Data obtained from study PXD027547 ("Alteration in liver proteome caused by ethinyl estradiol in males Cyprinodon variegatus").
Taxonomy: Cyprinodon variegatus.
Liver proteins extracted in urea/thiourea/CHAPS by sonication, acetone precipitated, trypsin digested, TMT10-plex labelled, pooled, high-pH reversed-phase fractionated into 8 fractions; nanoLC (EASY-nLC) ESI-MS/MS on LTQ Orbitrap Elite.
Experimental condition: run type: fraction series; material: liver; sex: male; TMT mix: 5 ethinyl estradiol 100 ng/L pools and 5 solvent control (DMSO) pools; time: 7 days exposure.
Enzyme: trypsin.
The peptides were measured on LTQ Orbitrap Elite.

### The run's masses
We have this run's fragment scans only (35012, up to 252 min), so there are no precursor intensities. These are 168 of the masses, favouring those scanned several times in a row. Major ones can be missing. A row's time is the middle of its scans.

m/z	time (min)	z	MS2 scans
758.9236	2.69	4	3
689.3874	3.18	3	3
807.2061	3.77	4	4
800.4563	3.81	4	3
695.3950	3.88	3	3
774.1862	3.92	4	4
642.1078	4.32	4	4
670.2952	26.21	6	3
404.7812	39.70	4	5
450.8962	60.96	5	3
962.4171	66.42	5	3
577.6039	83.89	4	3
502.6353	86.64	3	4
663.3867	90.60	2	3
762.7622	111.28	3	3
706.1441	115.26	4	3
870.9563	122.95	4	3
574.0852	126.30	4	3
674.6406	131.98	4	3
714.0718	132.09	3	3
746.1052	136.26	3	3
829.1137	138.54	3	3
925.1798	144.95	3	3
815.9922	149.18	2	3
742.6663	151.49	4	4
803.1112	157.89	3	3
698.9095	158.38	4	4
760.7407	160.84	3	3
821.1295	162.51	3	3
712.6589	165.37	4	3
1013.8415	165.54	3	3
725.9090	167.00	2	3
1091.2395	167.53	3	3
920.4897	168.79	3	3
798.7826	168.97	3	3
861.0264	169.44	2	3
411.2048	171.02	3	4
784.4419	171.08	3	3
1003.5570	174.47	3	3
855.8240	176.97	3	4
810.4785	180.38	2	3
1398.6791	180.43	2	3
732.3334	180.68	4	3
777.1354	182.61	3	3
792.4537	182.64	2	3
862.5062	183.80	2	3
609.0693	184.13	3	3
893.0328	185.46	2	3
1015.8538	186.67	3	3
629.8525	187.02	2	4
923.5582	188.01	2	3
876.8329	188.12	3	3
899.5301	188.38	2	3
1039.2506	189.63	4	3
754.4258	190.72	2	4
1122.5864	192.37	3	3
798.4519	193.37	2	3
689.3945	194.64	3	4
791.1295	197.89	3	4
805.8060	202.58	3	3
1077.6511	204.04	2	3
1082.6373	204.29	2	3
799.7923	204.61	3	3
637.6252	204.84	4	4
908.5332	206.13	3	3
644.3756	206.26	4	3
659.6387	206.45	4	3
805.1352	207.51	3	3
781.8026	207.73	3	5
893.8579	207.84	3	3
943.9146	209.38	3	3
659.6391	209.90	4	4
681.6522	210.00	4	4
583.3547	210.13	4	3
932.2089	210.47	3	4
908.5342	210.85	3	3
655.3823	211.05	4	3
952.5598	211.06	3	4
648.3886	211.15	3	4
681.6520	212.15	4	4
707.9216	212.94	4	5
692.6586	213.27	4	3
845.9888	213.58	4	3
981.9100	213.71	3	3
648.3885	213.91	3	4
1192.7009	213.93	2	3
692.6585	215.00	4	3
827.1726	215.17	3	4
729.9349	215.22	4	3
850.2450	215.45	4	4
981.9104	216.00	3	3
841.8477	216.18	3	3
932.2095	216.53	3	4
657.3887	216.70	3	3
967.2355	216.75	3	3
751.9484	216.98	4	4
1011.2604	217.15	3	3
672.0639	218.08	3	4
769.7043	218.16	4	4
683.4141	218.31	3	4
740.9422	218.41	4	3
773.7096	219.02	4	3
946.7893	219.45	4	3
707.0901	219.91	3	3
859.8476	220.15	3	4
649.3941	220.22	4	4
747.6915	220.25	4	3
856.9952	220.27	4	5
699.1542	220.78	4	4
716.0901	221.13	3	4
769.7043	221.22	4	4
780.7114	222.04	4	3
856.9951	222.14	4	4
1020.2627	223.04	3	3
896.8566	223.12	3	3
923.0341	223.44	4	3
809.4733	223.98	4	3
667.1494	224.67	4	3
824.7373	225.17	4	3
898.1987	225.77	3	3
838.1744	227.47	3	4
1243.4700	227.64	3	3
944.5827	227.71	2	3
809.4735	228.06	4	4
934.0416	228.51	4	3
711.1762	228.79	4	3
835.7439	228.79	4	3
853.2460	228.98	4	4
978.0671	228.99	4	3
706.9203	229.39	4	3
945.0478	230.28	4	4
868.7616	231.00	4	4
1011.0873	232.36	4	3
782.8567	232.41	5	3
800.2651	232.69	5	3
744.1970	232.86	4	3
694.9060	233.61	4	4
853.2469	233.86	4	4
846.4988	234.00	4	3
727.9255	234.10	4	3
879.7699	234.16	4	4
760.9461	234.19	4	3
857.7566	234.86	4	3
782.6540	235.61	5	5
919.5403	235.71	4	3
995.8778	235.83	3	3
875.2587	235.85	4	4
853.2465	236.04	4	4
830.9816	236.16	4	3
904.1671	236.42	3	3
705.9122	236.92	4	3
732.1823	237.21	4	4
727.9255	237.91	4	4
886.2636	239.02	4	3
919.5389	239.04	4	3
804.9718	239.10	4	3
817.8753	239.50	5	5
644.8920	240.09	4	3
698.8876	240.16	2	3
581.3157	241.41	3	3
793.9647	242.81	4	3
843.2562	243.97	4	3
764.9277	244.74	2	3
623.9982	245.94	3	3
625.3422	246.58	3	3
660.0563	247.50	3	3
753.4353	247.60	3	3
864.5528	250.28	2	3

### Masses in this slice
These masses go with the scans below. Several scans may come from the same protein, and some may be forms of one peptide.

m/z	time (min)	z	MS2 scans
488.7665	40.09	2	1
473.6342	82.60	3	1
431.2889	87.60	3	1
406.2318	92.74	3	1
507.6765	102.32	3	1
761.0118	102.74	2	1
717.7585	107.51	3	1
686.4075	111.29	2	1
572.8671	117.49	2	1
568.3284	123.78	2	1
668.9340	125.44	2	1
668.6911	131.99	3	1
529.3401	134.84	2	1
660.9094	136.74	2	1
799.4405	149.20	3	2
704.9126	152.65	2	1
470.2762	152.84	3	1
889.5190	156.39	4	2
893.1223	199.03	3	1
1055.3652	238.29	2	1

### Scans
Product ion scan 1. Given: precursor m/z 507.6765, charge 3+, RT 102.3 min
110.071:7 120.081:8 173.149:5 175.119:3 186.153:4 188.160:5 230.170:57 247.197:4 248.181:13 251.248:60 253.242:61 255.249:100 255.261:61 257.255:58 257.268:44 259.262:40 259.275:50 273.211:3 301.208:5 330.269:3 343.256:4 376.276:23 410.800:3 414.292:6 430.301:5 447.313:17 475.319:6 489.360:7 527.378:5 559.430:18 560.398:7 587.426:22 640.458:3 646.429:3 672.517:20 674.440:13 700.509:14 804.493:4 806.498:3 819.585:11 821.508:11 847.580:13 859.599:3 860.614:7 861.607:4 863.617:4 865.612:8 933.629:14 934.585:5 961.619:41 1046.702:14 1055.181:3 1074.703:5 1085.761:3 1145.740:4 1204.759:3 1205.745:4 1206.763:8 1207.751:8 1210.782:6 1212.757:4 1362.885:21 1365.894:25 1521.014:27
Assignments:
y1 +K(+229.16): 376.276
y2 +A: 447.313
y3 +L: 560.398
y4 +N: 674.440
y5 +F: 821.508
y6 +L: 934.585
b1 +(+229.16)-K(+229.16): 587.426
b2 +L: 700.509
b3 +F: 847.580
b4 +N: 961.619
b5 +L: 1074.703
b6 +A: 1145.740
y5-NH3: 804.493
a1: 559.430
a2: 672.517
a3: 819.585
a4: 933.629
p: 1521.014
immonium F: 120.081
cleaved tag: 230.170
Sequence: (+229.16)-K(+229.16)LFNLAK(+229.16)
Conf.: near certain, 99%
Not ruled out: -
From: 40S ribosomal protein S6 (A0A3Q2FT16)

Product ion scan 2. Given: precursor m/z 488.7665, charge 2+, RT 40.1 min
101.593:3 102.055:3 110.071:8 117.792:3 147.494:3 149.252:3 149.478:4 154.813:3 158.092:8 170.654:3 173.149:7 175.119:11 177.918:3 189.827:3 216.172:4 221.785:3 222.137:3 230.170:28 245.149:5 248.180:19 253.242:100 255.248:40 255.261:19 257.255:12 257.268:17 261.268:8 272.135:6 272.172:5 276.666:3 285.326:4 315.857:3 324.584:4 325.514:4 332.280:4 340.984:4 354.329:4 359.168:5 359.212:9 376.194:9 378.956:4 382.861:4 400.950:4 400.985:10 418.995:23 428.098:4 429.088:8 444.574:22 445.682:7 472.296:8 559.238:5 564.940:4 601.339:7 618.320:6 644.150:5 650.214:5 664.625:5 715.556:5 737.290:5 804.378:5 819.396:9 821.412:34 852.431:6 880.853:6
Assignments:
y1 +R: 175.119
y4 +SGG: 376.194
y6 +IE: 618.320
b1 +(+229.16)-E: 359.212
b2 +I: 472.296
b3 +E: 601.339
y1-NH3: 158.092
y3-NH3: 272.135
y4-NH3: 359.168
immonium E: 102.055
cleaved tag: 230.170
Sequence: (+229.16)-EIESGGR
Conf.: long shot, 35%
Not ruled out: -
From: Mitochondrial import receptor subunit TOM70 (A0A3Q2E7Z0), if the peptide is right

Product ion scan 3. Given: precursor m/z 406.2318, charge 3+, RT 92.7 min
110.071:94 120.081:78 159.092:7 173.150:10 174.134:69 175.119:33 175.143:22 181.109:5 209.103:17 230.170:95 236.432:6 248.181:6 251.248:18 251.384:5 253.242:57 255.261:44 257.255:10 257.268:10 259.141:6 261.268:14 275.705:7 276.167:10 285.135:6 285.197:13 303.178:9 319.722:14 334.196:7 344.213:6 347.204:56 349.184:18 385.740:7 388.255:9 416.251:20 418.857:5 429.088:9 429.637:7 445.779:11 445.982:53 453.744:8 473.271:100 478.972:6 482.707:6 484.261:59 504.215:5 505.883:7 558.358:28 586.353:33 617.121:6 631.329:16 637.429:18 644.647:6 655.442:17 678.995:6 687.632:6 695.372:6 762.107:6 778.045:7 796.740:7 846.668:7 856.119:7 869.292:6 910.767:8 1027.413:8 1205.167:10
Assignments:
y1 +R: 175.119
y2 +T: 276.167
y3 +A: 347.204
y4 +H: 484.261
y5 +F: 631.329
b1 +(+229.16)-W: 416.251
b2 +G: 473.271
b3 +L: 586.353
y2-NH3: 259.141
a1: 388.255
a3: 558.358
HA-CO internal: 181.109
HA internal: 209.103
FH internal: 285.135
immonium H: 110.071
immonium F: 120.081
immonium W: 159.092
cleaved tag: 230.170
Sequence: (+229.16)-WGLFHATR
Conf.: near certain, 99%
Not ruled out: -
From: phosphoethanolamine N-methyltransferase (A0A3Q2E2D2)

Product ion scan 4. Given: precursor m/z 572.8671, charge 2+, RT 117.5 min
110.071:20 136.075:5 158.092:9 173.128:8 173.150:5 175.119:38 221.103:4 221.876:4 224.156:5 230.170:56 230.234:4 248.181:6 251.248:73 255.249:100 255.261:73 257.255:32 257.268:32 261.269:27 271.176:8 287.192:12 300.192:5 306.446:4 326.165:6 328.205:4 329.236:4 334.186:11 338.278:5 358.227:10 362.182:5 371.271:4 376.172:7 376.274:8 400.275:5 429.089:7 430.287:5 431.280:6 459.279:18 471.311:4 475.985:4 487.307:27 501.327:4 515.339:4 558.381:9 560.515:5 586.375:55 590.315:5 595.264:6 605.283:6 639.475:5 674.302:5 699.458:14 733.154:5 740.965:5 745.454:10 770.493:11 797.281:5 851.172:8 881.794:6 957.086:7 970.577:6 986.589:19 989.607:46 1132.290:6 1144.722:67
Assignments:
y1 +R: 175.119
y7: 745.454
b1 +(+229.16)-G: 287.192
b2 +L: 400.275
b3 +S: 487.307
b4 +V: 586.375
b5 +I: 699.458
b6 +A: 770.493
y1-NH3: 158.092
y2-NH3: 271.176
a4: 558.381
p: 1144.722
cleaved tag: 230.170
Sequence: (+229.16)-GLSVIASLR
Conf.: very likely, 90%
Not ruled out: -
From: Farnesyl pyrophosphate synthase (A0A3Q2DIQ9)

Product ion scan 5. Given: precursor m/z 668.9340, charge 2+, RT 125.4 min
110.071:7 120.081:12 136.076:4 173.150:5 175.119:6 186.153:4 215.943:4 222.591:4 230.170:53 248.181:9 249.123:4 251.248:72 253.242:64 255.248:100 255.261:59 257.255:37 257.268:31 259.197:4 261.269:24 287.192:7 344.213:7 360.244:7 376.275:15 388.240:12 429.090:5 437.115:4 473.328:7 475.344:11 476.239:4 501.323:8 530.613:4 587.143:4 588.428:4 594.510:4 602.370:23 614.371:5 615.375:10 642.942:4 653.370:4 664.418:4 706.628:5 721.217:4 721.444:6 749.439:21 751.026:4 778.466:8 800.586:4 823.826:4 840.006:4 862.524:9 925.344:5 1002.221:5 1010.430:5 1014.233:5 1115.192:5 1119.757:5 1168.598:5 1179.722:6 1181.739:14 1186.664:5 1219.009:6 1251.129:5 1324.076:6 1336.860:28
Assignments:
y1 +K(+229.16): 376.275
y2 +V: 475.344
y3 +I: 588.428
b1 +(+229.16)-G: 287.192
b2 +T: 388.240
b3 +L: 501.323
b4 +T: 602.370
b5 +F: 749.439
b6 +I: 862.524
a1: 259.197
a2: 360.244
a3: 473.328
a5: 721.444
p: 1336.860
immonium F: 120.081
cleaved tag: 230.170
Sequence: (+229.16)-GTLTFIVK(+229.16)
Conf.: near certain, 99%
Not ruled out: -
From: AP-3 complex subunit delta-1 (A0A3Q2DMX6)

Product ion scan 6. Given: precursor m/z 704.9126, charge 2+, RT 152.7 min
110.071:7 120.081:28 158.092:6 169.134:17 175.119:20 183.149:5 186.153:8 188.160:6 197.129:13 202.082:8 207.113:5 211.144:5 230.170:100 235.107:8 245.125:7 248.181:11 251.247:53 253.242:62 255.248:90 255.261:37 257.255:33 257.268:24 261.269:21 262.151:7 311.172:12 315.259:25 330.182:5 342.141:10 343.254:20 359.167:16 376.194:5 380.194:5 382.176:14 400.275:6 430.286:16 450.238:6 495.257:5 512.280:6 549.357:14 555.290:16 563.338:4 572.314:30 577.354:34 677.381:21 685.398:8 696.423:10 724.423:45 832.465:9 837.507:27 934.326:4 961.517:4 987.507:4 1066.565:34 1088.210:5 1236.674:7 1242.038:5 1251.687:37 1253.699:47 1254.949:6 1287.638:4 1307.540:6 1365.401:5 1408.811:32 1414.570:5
Assignments:
y1 +R: 175.119
y2 +S: 262.151
y3 +N: 376.194
y5 +PV: 572.314
y6 +L: 685.398
y7 +F: 832.465
y9 +SF: 1066.565
b1 +(+229.16)-I: 343.254
b2 +S: 430.286
b3 +F: 577.354
b4 +F: 724.423
b5 +L: 837.507
y1-NH3: 158.092
y2-NH3: 245.125
y3-NH3: 359.167
y5-NH3: 555.290
y8-H2O: 961.517
a1: 315.259
a3: 549.357
a4: 696.423
p: 1408.811
PVN internal: 311.172
SFF internal: 382.176
SFFL internal: 495.257
immonium F: 120.081
cleaved tag: 230.170
Sequence: (+229.16)-ISFFLPVNSR
Conf.: near certain, 99%
Not ruled out: -
From: Transmembrane p24 trafficking protein 10 (A0A3Q2DK04)

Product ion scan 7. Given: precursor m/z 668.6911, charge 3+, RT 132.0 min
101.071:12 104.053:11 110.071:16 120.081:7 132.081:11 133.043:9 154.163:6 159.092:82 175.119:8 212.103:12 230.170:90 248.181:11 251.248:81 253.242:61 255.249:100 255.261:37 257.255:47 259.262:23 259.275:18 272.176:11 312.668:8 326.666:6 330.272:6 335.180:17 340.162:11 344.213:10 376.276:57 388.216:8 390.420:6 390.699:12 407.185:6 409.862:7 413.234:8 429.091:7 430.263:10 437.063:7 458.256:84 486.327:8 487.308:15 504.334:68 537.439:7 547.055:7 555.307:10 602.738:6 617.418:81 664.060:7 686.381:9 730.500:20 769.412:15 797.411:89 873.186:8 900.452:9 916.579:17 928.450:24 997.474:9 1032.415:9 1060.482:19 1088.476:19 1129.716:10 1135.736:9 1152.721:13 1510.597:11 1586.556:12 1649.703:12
Assignments:
y1 +K(+229.16): 376.276
y2 +Q: 504.334
y3 +L: 617.418
y4 +L: 730.500
y5 +W: 916.579
b1 +(+229.16)-N: 344.213
b2 +N: 458.256
b3 +P: 555.307
b5 +NQ: 797.411
b6 +M: 928.450
b7 +C(+57.02): 1088.476
y2-H2O: 486.327
y2-NH3: 487.308
a2: 430.263
a5: 769.412
a6: 900.452
a7: 1060.482
NP internal: 212.103
PNQ internal: 340.162
immonium Q: 101.071
immonium M: 104.053
immonium C(cam): 133.043
immonium W: 159.092
cleaved tag: 230.170
Sequence: (+229.16)-NNPNQMC(+57.02)WLLQK(+229.16)
Conf.: near certain, 99%
Not ruled out: -
From: phosphoethanolamine N-methyltransferase (A0A3Q2E2D2)

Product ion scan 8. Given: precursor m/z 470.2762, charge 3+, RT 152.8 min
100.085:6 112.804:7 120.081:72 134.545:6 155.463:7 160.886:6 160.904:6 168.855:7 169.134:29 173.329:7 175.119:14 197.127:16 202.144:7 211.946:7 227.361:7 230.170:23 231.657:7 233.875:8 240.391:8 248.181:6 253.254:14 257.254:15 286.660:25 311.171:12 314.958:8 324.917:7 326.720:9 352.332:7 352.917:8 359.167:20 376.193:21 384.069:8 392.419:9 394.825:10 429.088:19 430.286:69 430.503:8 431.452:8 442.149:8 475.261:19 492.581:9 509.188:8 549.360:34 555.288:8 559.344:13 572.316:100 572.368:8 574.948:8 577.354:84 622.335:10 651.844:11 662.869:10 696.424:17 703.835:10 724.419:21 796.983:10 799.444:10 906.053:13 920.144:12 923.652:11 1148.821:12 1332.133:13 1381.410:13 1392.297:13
The same neutral mass as scan 6, at another charge and at about the same time. The peaks in common include scan 6's b2, b3, b4, y1, y3 and y5.
Assignments:
y1 +R: 175.119
y3 +NS: 376.193
y4 +V: 475.261
y5 +P: 572.316
y5 2+: 286.660
b2 +(+229.16)-IS: 430.286
b3 +F: 577.354
b4 +F: 724.419
y3-NH3: 359.167
y5-NH3: 555.288
b3-H2O: 559.344
a3: 549.360
a4: 696.424
PV-CO internal: 169.134
PV internal: 197.127
PVN internal: 311.171
immonium F: 120.081
cleaved tag: 230.170
Sequence: (+229.16)-ISFFLPVNSR
Conf.: near certain, 99%
Not ruled out: -
From: Transmembrane p24 trafficking protein 10 (A0A3Q2DK04)

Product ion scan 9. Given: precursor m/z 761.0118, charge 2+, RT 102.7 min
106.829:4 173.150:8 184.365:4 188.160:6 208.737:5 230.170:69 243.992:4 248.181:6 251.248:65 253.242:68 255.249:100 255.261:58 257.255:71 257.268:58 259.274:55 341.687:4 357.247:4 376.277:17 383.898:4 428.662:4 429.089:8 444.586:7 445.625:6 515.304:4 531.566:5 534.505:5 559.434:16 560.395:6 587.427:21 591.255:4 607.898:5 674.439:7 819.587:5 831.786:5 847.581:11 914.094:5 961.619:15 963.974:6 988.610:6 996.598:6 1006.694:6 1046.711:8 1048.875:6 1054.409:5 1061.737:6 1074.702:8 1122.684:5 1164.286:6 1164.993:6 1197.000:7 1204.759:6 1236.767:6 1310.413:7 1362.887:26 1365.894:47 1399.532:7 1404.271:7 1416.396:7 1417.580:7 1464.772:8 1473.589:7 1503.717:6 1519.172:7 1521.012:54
The same neutral mass as scan 1, at another charge and at about the same time. Recurring here: that scan's b1, b3, b4, b5, y1, y3 and y4.
Assignments:
y1 +K(+229.16): 376.277
y3 +LA: 560.395
y4 +N: 674.439
b1 +(+229.16)-K(+229.16): 587.427
b3 +LF: 847.581
b4 +N: 961.619
b5 +L: 1074.702
a1: 559.434
a3: 819.587
a5: 1046.711
p: 1521.012
cleaved tag: 230.170
Sequence: (+229.16)-K(+229.16)LFNLAK(+229.16)
Conf.: very likely, 90%
Not ruled out: -
From: 40S ribosomal protein S6 (A0A3Q2FT16)

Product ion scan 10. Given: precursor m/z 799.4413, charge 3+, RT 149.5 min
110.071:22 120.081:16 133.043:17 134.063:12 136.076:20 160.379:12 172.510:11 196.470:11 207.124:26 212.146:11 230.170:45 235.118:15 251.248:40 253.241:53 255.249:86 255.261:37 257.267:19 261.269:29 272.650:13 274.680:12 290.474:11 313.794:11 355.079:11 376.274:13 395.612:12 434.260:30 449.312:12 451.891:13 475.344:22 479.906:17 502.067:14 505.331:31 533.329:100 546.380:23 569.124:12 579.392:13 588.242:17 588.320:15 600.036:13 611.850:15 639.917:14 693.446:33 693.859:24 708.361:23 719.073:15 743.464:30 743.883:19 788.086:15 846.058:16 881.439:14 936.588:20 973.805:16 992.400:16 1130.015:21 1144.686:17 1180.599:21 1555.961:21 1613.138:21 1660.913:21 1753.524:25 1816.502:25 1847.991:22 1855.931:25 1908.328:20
Assignments:
y1 +K(+229.16): 376.274
y2 +V: 475.344
y3 +A: 546.380
y4 +F: 693.446
b2 +(+229.16)-FG: 434.260
b3 +V: 533.329
b5 +PL: 743.464
b9: 1180.599
a3: 505.331
immonium H: 110.071
immonium F: 120.081
immonium C(cam): 133.043
immonium Y: 136.076
cleaved tag: 230.170
Sequence: (+229.16)-FGVPLC(+57.02)YGGPHAAFFAVK(+229.16)
Conf.: very likely, 90%
Not ruled out: -
From: Glycine cleavage system P protein (A0A3Q2D4F9)

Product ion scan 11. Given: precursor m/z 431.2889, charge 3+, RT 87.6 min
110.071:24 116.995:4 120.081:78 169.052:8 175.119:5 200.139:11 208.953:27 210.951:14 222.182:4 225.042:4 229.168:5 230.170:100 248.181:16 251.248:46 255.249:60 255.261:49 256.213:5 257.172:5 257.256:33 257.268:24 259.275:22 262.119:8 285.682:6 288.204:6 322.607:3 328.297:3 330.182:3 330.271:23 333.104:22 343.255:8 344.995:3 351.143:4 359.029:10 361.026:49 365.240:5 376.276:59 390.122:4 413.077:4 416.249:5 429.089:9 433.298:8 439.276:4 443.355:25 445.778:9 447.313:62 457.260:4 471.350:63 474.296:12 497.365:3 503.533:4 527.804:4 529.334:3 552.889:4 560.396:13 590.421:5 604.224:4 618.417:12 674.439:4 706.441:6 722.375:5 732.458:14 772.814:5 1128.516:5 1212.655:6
Relative to scan 1, this peptide measures about 229.16 Da lighter. Recurring here: that scan's y1, y2, y3 and y4. Moved by the same mass: scan 1's b2 to 471.350, b3 to 618.417, b4 to 732.458.
Assignments:
y1 +K(+229.16): 376.276
y2 +A: 447.313
y3 +L: 560.396
y4 +N: 674.439
b2 +K(+229.16)L: 471.350
b3 +F: 618.417
b4 +N: 732.458
a1: 330.271
a2: 443.355
a3: 590.421
immonium F: 120.081
cleaved tag: 230.170
Sequence: K(+229.16)LFNLAK(+229.16)
Conf.: likely, 75%
Not ruled out: -
From: 40S ribosomal protein S6 (A0A3Q2FT16), if the peptide is right

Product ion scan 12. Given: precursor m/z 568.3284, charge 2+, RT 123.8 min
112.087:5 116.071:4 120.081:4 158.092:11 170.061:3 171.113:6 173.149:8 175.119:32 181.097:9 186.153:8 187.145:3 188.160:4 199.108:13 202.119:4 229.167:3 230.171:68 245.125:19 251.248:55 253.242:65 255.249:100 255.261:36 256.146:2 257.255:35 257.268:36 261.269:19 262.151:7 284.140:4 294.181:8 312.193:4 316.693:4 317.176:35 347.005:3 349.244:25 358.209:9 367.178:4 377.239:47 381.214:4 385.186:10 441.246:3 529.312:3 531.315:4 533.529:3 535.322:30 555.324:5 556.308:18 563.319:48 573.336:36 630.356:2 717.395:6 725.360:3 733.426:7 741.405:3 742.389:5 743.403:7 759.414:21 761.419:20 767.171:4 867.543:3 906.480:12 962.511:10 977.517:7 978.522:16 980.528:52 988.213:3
Assignments:
y1 +R: 175.119
y2 +S: 262.151
y5 +PTI: 573.336
y6 +W: 759.414
b1 +(+229.16)-F: 377.239
b2 +W: 563.319
b4 +PT: 761.419
y1-NH3: 158.092
y2-NH3: 245.125
y3-NH3: 358.209
y5-H2O: 555.324
y5-NH3: 556.308
y6-H2O: 741.405
y6-NH3: 742.389
b4-H2O: 743.403
a1: 349.244
a2: 535.322
a4: 733.426
PTI-H2O internal: 294.181
PTI internal: 312.193
WPT-H2O internal: 367.178
WPT internal: 385.186
immonium R-NH3: 112.087
immonium F: 120.081
cleaved tag: 230.171
Sequence: (+229.16)-FWPTISR
Conf.: very likely, 85%
Not ruled out: -
From: Glycine cleavage system P protein (A0A3Q2D4F9)

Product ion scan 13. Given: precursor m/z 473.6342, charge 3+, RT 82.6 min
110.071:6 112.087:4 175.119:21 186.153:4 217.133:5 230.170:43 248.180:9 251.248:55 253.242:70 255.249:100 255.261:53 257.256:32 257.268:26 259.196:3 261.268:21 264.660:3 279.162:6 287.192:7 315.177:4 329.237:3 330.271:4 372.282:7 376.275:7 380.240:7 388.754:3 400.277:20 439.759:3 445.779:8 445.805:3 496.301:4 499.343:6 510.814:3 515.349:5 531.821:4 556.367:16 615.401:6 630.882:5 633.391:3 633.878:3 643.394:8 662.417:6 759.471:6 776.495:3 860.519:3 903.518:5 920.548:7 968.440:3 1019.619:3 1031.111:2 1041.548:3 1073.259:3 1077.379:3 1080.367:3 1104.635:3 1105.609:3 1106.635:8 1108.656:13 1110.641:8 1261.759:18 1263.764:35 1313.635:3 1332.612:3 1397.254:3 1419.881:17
Assignments:
y1 +R: 175.119
y4 +PFK(+229.16): 776.495
y4 2+: 388.754
y6 +GS: 920.548
y7 +V: 1019.619
b1 +(+229.16)-G: 287.192
b2 +I: 400.277
b3 +V: 499.343
b4 +G: 556.367
b5 +S: 643.394
y2-NH3: 515.349
y3-NH3: 662.417
y4-NH3: 759.471
y4-NH3 2+: 380.240
y6-NH3: 903.518
a1: 259.196
a2: 372.282
a5: 615.401
immonium R-NH3: 112.087
cleaved tag: 230.170
Sequence: (+229.16)-GIVGSPFK(+229.16)R
Conf.: near certain, 99%
Not ruled out: -
From: Glycine cleavage system P protein (A0A3Q2D4F9)

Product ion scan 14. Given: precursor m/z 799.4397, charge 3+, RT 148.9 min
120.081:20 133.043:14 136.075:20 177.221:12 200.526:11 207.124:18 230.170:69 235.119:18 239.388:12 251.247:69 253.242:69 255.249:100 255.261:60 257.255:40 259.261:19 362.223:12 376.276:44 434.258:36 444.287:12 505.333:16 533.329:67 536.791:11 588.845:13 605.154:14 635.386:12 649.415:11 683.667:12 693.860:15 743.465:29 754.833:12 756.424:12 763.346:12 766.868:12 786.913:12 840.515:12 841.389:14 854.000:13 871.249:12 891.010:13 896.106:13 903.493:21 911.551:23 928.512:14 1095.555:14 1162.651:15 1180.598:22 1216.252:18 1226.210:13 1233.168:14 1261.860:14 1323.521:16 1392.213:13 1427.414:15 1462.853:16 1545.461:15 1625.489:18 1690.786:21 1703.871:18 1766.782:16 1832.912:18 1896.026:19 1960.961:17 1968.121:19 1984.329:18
The same precursor as scan 10. Recurring here: that scan's b2, b3, b5, b9 and y1.
Assignments:
y1 +K(+229.16): 376.276
y5: 840.515
y6 +A: 911.551
b2 +(+229.16)-FG: 434.258
b3 +V: 533.329
b5 +PL: 743.465
b6 +C(+57.02): 903.493
b9 +YGG: 1180.598
b14: 1703.871
b15-H2O: 1832.912
a3: 505.333
immonium F: 120.081
immonium C(cam): 133.043
immonium Y: 136.075
cleaved tag: 230.170
Sequence: (+229.16)-FGVPLC(+57.02)YGGPHAAFFAVK(+229.16)
Conf.: near certain, 99%
Not ruled out: -
From: Glycine cleavage system P protein (A0A3Q2D4F9)

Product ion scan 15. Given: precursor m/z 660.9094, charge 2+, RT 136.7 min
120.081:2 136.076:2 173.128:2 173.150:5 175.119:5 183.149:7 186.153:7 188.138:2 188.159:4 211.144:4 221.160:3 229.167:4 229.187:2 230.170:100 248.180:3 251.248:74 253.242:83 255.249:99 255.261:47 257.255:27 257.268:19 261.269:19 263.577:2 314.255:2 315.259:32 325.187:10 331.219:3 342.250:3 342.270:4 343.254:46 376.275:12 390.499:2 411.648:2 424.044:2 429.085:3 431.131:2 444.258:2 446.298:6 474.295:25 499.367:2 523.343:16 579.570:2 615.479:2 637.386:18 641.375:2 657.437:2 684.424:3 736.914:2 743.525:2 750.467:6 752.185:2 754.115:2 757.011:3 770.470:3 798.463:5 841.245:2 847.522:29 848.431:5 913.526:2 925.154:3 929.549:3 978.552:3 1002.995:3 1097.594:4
Assignments:
y1 +K(+229.16): 376.275
y2 +F: 523.343
y3 +N: 637.386
y4 +L: 750.467
y5 +P: 847.522
y6 +M: 978.552
b1 +(+229.16)-L: 343.254
b2 +M: 474.295
b4 +PL: 684.424
b5 +N: 798.463
a1: 315.259
a2: 446.298
PLN internal: 325.187
immonium F: 120.081
cleaved tag: 230.170
Sequence: (+229.16)-LMPLNFK(+229.16)
Conf.: near certain, 99%
Not ruled out: -
From: Antithrombin-III (A0A3Q2DH05)

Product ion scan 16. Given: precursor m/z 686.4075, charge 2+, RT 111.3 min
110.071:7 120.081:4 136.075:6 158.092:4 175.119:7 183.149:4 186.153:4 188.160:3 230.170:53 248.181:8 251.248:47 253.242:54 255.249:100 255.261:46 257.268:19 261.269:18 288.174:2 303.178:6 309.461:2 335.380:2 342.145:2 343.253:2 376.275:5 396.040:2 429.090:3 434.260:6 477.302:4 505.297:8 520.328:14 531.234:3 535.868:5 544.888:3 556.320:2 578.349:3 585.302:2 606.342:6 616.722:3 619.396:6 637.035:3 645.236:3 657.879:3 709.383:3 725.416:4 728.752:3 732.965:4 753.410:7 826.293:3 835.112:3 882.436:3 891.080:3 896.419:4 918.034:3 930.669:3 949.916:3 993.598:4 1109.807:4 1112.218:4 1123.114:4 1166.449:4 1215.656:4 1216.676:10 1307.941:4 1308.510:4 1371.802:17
Assignments:
y1 +K(+229.16): 376.275
y3 +GS: 520.328
y4 +V: 619.396
b2 +(+229.16)-FG: 434.260
b3 +A: 505.297
b4 +T: 606.342
b5 +F: 753.410
a3: 477.302
a4: 578.349
a5: 725.416
p: 1371.802
immonium F: 120.081
cleaved tag: 230.170
Sequence: (+229.16)-FGATFVGSK(+229.16)
Conf.: very likely, 85%
Not ruled out: -
From: Mitochondrial import receptor subunit TOM40 homolog (A0A3Q2E378)

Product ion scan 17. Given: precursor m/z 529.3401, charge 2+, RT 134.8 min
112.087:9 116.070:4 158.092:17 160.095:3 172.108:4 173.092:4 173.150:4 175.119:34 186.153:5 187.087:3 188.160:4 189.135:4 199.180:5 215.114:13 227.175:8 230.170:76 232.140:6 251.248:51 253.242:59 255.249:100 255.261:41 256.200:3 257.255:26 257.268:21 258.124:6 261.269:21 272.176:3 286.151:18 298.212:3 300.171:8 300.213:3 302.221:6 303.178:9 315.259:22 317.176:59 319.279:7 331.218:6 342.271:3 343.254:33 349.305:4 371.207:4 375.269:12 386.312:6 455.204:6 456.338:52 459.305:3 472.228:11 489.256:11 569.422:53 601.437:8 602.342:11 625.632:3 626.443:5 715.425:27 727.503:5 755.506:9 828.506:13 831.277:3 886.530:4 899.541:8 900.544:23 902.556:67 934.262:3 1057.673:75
Assignments:
y1 +R: 175.119
y2 +G: 232.140
y3 +A: 303.178
y4 +W: 489.256
y5 +L: 602.342
y6 +L: 715.425
b1 +(+229.16)-I: 343.254
b2 +L: 456.338
b3 +L: 569.422
b4 +W: 755.506
y1-NH3: 158.092
y2-NH3: 215.114
y3-NH3: 286.151
y4-NH3: 472.228
a1: 315.259
a4: 727.503
p: 1057.673
LWA internal: 371.207
immonium R-NH3: 112.087
cleaved tag: 230.170
Sequence: (+229.16)-ILLWAGR
Conf.: near certain, 99%
Not ruled out: -
From: Family with sequence similarity 162 member A (A0A3Q2DUI5)

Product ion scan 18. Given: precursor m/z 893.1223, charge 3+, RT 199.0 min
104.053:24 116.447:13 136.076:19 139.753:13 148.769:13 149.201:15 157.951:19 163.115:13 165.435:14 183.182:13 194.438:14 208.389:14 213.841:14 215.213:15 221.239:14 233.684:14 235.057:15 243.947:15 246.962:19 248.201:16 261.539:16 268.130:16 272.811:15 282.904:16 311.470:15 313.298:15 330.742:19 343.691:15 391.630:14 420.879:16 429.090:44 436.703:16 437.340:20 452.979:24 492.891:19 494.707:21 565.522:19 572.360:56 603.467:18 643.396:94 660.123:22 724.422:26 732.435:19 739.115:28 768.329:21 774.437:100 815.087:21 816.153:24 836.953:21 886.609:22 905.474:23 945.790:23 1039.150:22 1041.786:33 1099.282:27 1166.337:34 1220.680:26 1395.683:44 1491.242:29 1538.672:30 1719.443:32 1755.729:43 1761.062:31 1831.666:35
Assignments:
y12: 1395.683
b4: 572.360
b5 +A: 643.396
b6 +M: 774.437
b7 +M: 905.474
immonium M: 104.053
immonium Y: 136.076
Sequence: (+229.16)-ASLAAMMITYPSTFGVFEENIR
Conf.: toss-up, 60%
Not ruled out: -
From: Glycine cleavage system P protein (A0A3Q2D4F9), if the peptide is right

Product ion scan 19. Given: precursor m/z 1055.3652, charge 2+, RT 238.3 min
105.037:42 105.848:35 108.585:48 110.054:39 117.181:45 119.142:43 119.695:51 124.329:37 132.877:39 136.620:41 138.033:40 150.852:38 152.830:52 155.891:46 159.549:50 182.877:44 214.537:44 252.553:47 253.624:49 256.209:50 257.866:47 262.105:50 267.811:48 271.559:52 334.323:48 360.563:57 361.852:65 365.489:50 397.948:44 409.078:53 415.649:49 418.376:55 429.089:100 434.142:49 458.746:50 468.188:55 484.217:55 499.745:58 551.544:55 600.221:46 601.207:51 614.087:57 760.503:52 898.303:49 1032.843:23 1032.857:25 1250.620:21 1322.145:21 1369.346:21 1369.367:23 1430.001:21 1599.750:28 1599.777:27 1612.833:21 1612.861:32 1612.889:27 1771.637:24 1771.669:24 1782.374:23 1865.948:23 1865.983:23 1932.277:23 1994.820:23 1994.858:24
Assignments: -
Sequence: none found

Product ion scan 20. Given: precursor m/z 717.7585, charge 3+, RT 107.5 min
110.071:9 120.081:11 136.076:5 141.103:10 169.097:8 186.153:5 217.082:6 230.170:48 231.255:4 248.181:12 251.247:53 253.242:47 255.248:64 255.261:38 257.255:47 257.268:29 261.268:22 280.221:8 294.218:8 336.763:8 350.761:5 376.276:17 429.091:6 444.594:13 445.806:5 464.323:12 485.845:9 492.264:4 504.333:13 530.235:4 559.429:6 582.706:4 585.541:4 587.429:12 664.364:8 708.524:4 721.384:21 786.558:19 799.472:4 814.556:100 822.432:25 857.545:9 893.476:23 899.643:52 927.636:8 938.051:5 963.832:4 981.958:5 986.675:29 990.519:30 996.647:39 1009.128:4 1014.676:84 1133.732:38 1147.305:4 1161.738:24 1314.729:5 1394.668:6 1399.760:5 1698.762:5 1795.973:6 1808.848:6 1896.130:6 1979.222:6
Assignments:
y1 +K(+229.16): 376.276
y2 +Q: 504.333
y3 +C(+57.02): 664.364
y4 +G: 721.384
y5 +T: 822.432
y6 +A: 893.476
y7 +P: 990.519
b1 +(+229.16)-K(+229.16): 587.429
b1 2+: 294.218
b2 2+ +L: 350.761
b3 +N: 814.556
b4 +I: 927.636
b4 2+: 464.323
b5 +S: 1014.676
b6 +F: 1161.738
b5-H2O: 996.647
a1: 559.429
a3: 786.558
a4: 899.643
a5: 986.675
PA-CO internal: 141.103
PA internal: 169.097
immonium F: 120.081
cleaved tag: 230.170
Sequence: (+229.16)-K(+229.16)LNISFPATGC(+57.02)QK(+229.16)
Conf.: near certain, 99%
Not ruled out: -
From: 40S ribosomal protein S6 (A0A3Q2FT16)

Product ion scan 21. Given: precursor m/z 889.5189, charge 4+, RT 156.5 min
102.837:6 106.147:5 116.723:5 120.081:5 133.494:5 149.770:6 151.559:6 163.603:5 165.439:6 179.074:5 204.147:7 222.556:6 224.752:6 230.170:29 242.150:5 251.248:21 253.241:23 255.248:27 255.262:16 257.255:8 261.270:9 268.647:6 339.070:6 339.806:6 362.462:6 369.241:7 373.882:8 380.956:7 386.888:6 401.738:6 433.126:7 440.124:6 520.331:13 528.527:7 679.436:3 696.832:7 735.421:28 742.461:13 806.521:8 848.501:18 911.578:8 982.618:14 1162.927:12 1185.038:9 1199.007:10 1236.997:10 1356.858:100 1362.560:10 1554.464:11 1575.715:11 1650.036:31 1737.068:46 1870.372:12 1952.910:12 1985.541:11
Assignments:
y3 +GSK(+229.16): 520.331
y5 +SQ: 735.421
y6 +L: 848.501
b5: 742.461
b9: 1356.858
b12 +PPV: 1650.036
b13 +S: 1737.068
cleaved tag: 230.170
Sequence: (+229.16)-VQLATSLGK(+229.16)PPVSLLQQC(+57.02)TNILSQGSK(+229.16)
Conf.: very likely, 90%
Not ruled out: -
From: General vesicular transport factor p115 (A0A3Q2E342)

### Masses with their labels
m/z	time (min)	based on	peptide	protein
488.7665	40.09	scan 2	(+229.16)-EIESGGR (only a guess)	Mitochondrial import receptor subunit TOM70 (A0A3Q2E7Z0), if the peptide is right
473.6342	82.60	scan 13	(+229.16)-GIVGSPFK(+229.16)R	Glycine cleavage system P protein (A0A3Q2D4F9)
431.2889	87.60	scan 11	K(+229.16)LFNLAK(+229.16) (uncertain)	40S ribosomal protein S6 (A0A3Q2FT16), if the peptide is right
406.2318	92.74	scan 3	(+229.16)-WGLFHATR	phosphoethanolamine N-methyltransferase (A0A3Q2E2D2)
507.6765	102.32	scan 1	(+229.16)-K(+229.16)LFNLAK(+229.16)	40S ribosomal protein S6 (A0A3Q2FT16)
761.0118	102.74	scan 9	(+229.16)-K(+229.16)LFNLAK(+229.16)	40S ribosomal protein S6 (A0A3Q2FT16)
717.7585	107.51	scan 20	(+229.16)-K(+229.16)LNISFPATGC(+57.02)QK(+229.16)	40S ribosomal protein S6 (A0A3Q2FT16)
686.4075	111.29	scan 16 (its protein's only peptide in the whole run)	(+229.16)-FGATFVGSK(+229.16)	Mitochondrial import receptor subunit TOM40 homolog (A0A3Q2E378) (rests on one peptide)
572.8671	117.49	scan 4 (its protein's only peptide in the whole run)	(+229.16)-GLSVIASLR	Farnesyl pyrophosphate synthase (A0A3Q2DIQ9) (rests on one peptide)
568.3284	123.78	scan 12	(+229.16)-FWPTISR	Glycine cleavage system P protein (A0A3Q2D4F9)
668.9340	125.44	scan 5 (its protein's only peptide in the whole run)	(+229.16)-GTLTFIVK(+229.16)	AP-3 complex subunit delta-1 (A0A3Q2DMX6) (rests on one peptide)
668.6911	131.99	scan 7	(+229.16)-NNPNQMC(+57.02)WLLQK(+229.16)	phosphoethanolamine N-methyltransferase (A0A3Q2E2D2)
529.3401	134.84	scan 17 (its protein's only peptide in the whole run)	(+229.16)-ILLWAGR	Family with sequence similarity 162 member A (A0A3Q2DUI5) (rests on one peptide)
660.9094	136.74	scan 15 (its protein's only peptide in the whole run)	(+229.16)-LMPLNFK(+229.16)	Antithrombin-III (A0A3Q2DH05) (rests on one peptide)
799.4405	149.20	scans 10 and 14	(+229.16)-FGVPLC(+57.02)YGGPHAAFFAVK(+229.16)	Glycine cleavage system P protein (A0A3Q2D4F9)
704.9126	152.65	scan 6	(+229.16)-ISFFLPVNSR	Transmembrane p24 trafficking protein 10 (A0A3Q2DK04)
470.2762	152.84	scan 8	(+229.16)-ISFFLPVNSR	Transmembrane p24 trafficking protein 10 (A0A3Q2DK04)
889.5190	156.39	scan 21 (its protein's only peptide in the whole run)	(+229.16)-VQLATSLGK(+229.16)PPVSLLQQC(+57.02)TNILSQGSK(+229.16)	General vesicular transport factor p115 (A0A3Q2E342) (rests on one peptide)
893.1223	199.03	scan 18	(+229.16)-ASLAAMMITYPSTFGVFEENIR (uncertain)	Glycine cleavage system P protein (A0A3Q2D4F9), if the peptide is right
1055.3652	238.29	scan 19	unknown	-

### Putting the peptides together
- Scans 1, 9 and 20: 2 peptides of 40S ribosomal protein S6 (A0A3Q2FT16). These scans cover residues 2-14 and 143-149 of its 249 residues. Scan 11 may belong here too.
- Scans 3 and 7: 2 peptides of phosphoethanolamine N-methyltransferase (A0A3Q2E2D2). These scans cover residues 212-223 and 484-491 of its 492 residues.
- Scans 10, 12, 13 and 14: 3 peptides of Glycine cleavage system P protein (A0A3Q2D4F9). These scans cover residues 368-385, 555-563 and 1030-1036 of its 1067 residues. Scan 18 may belong here too.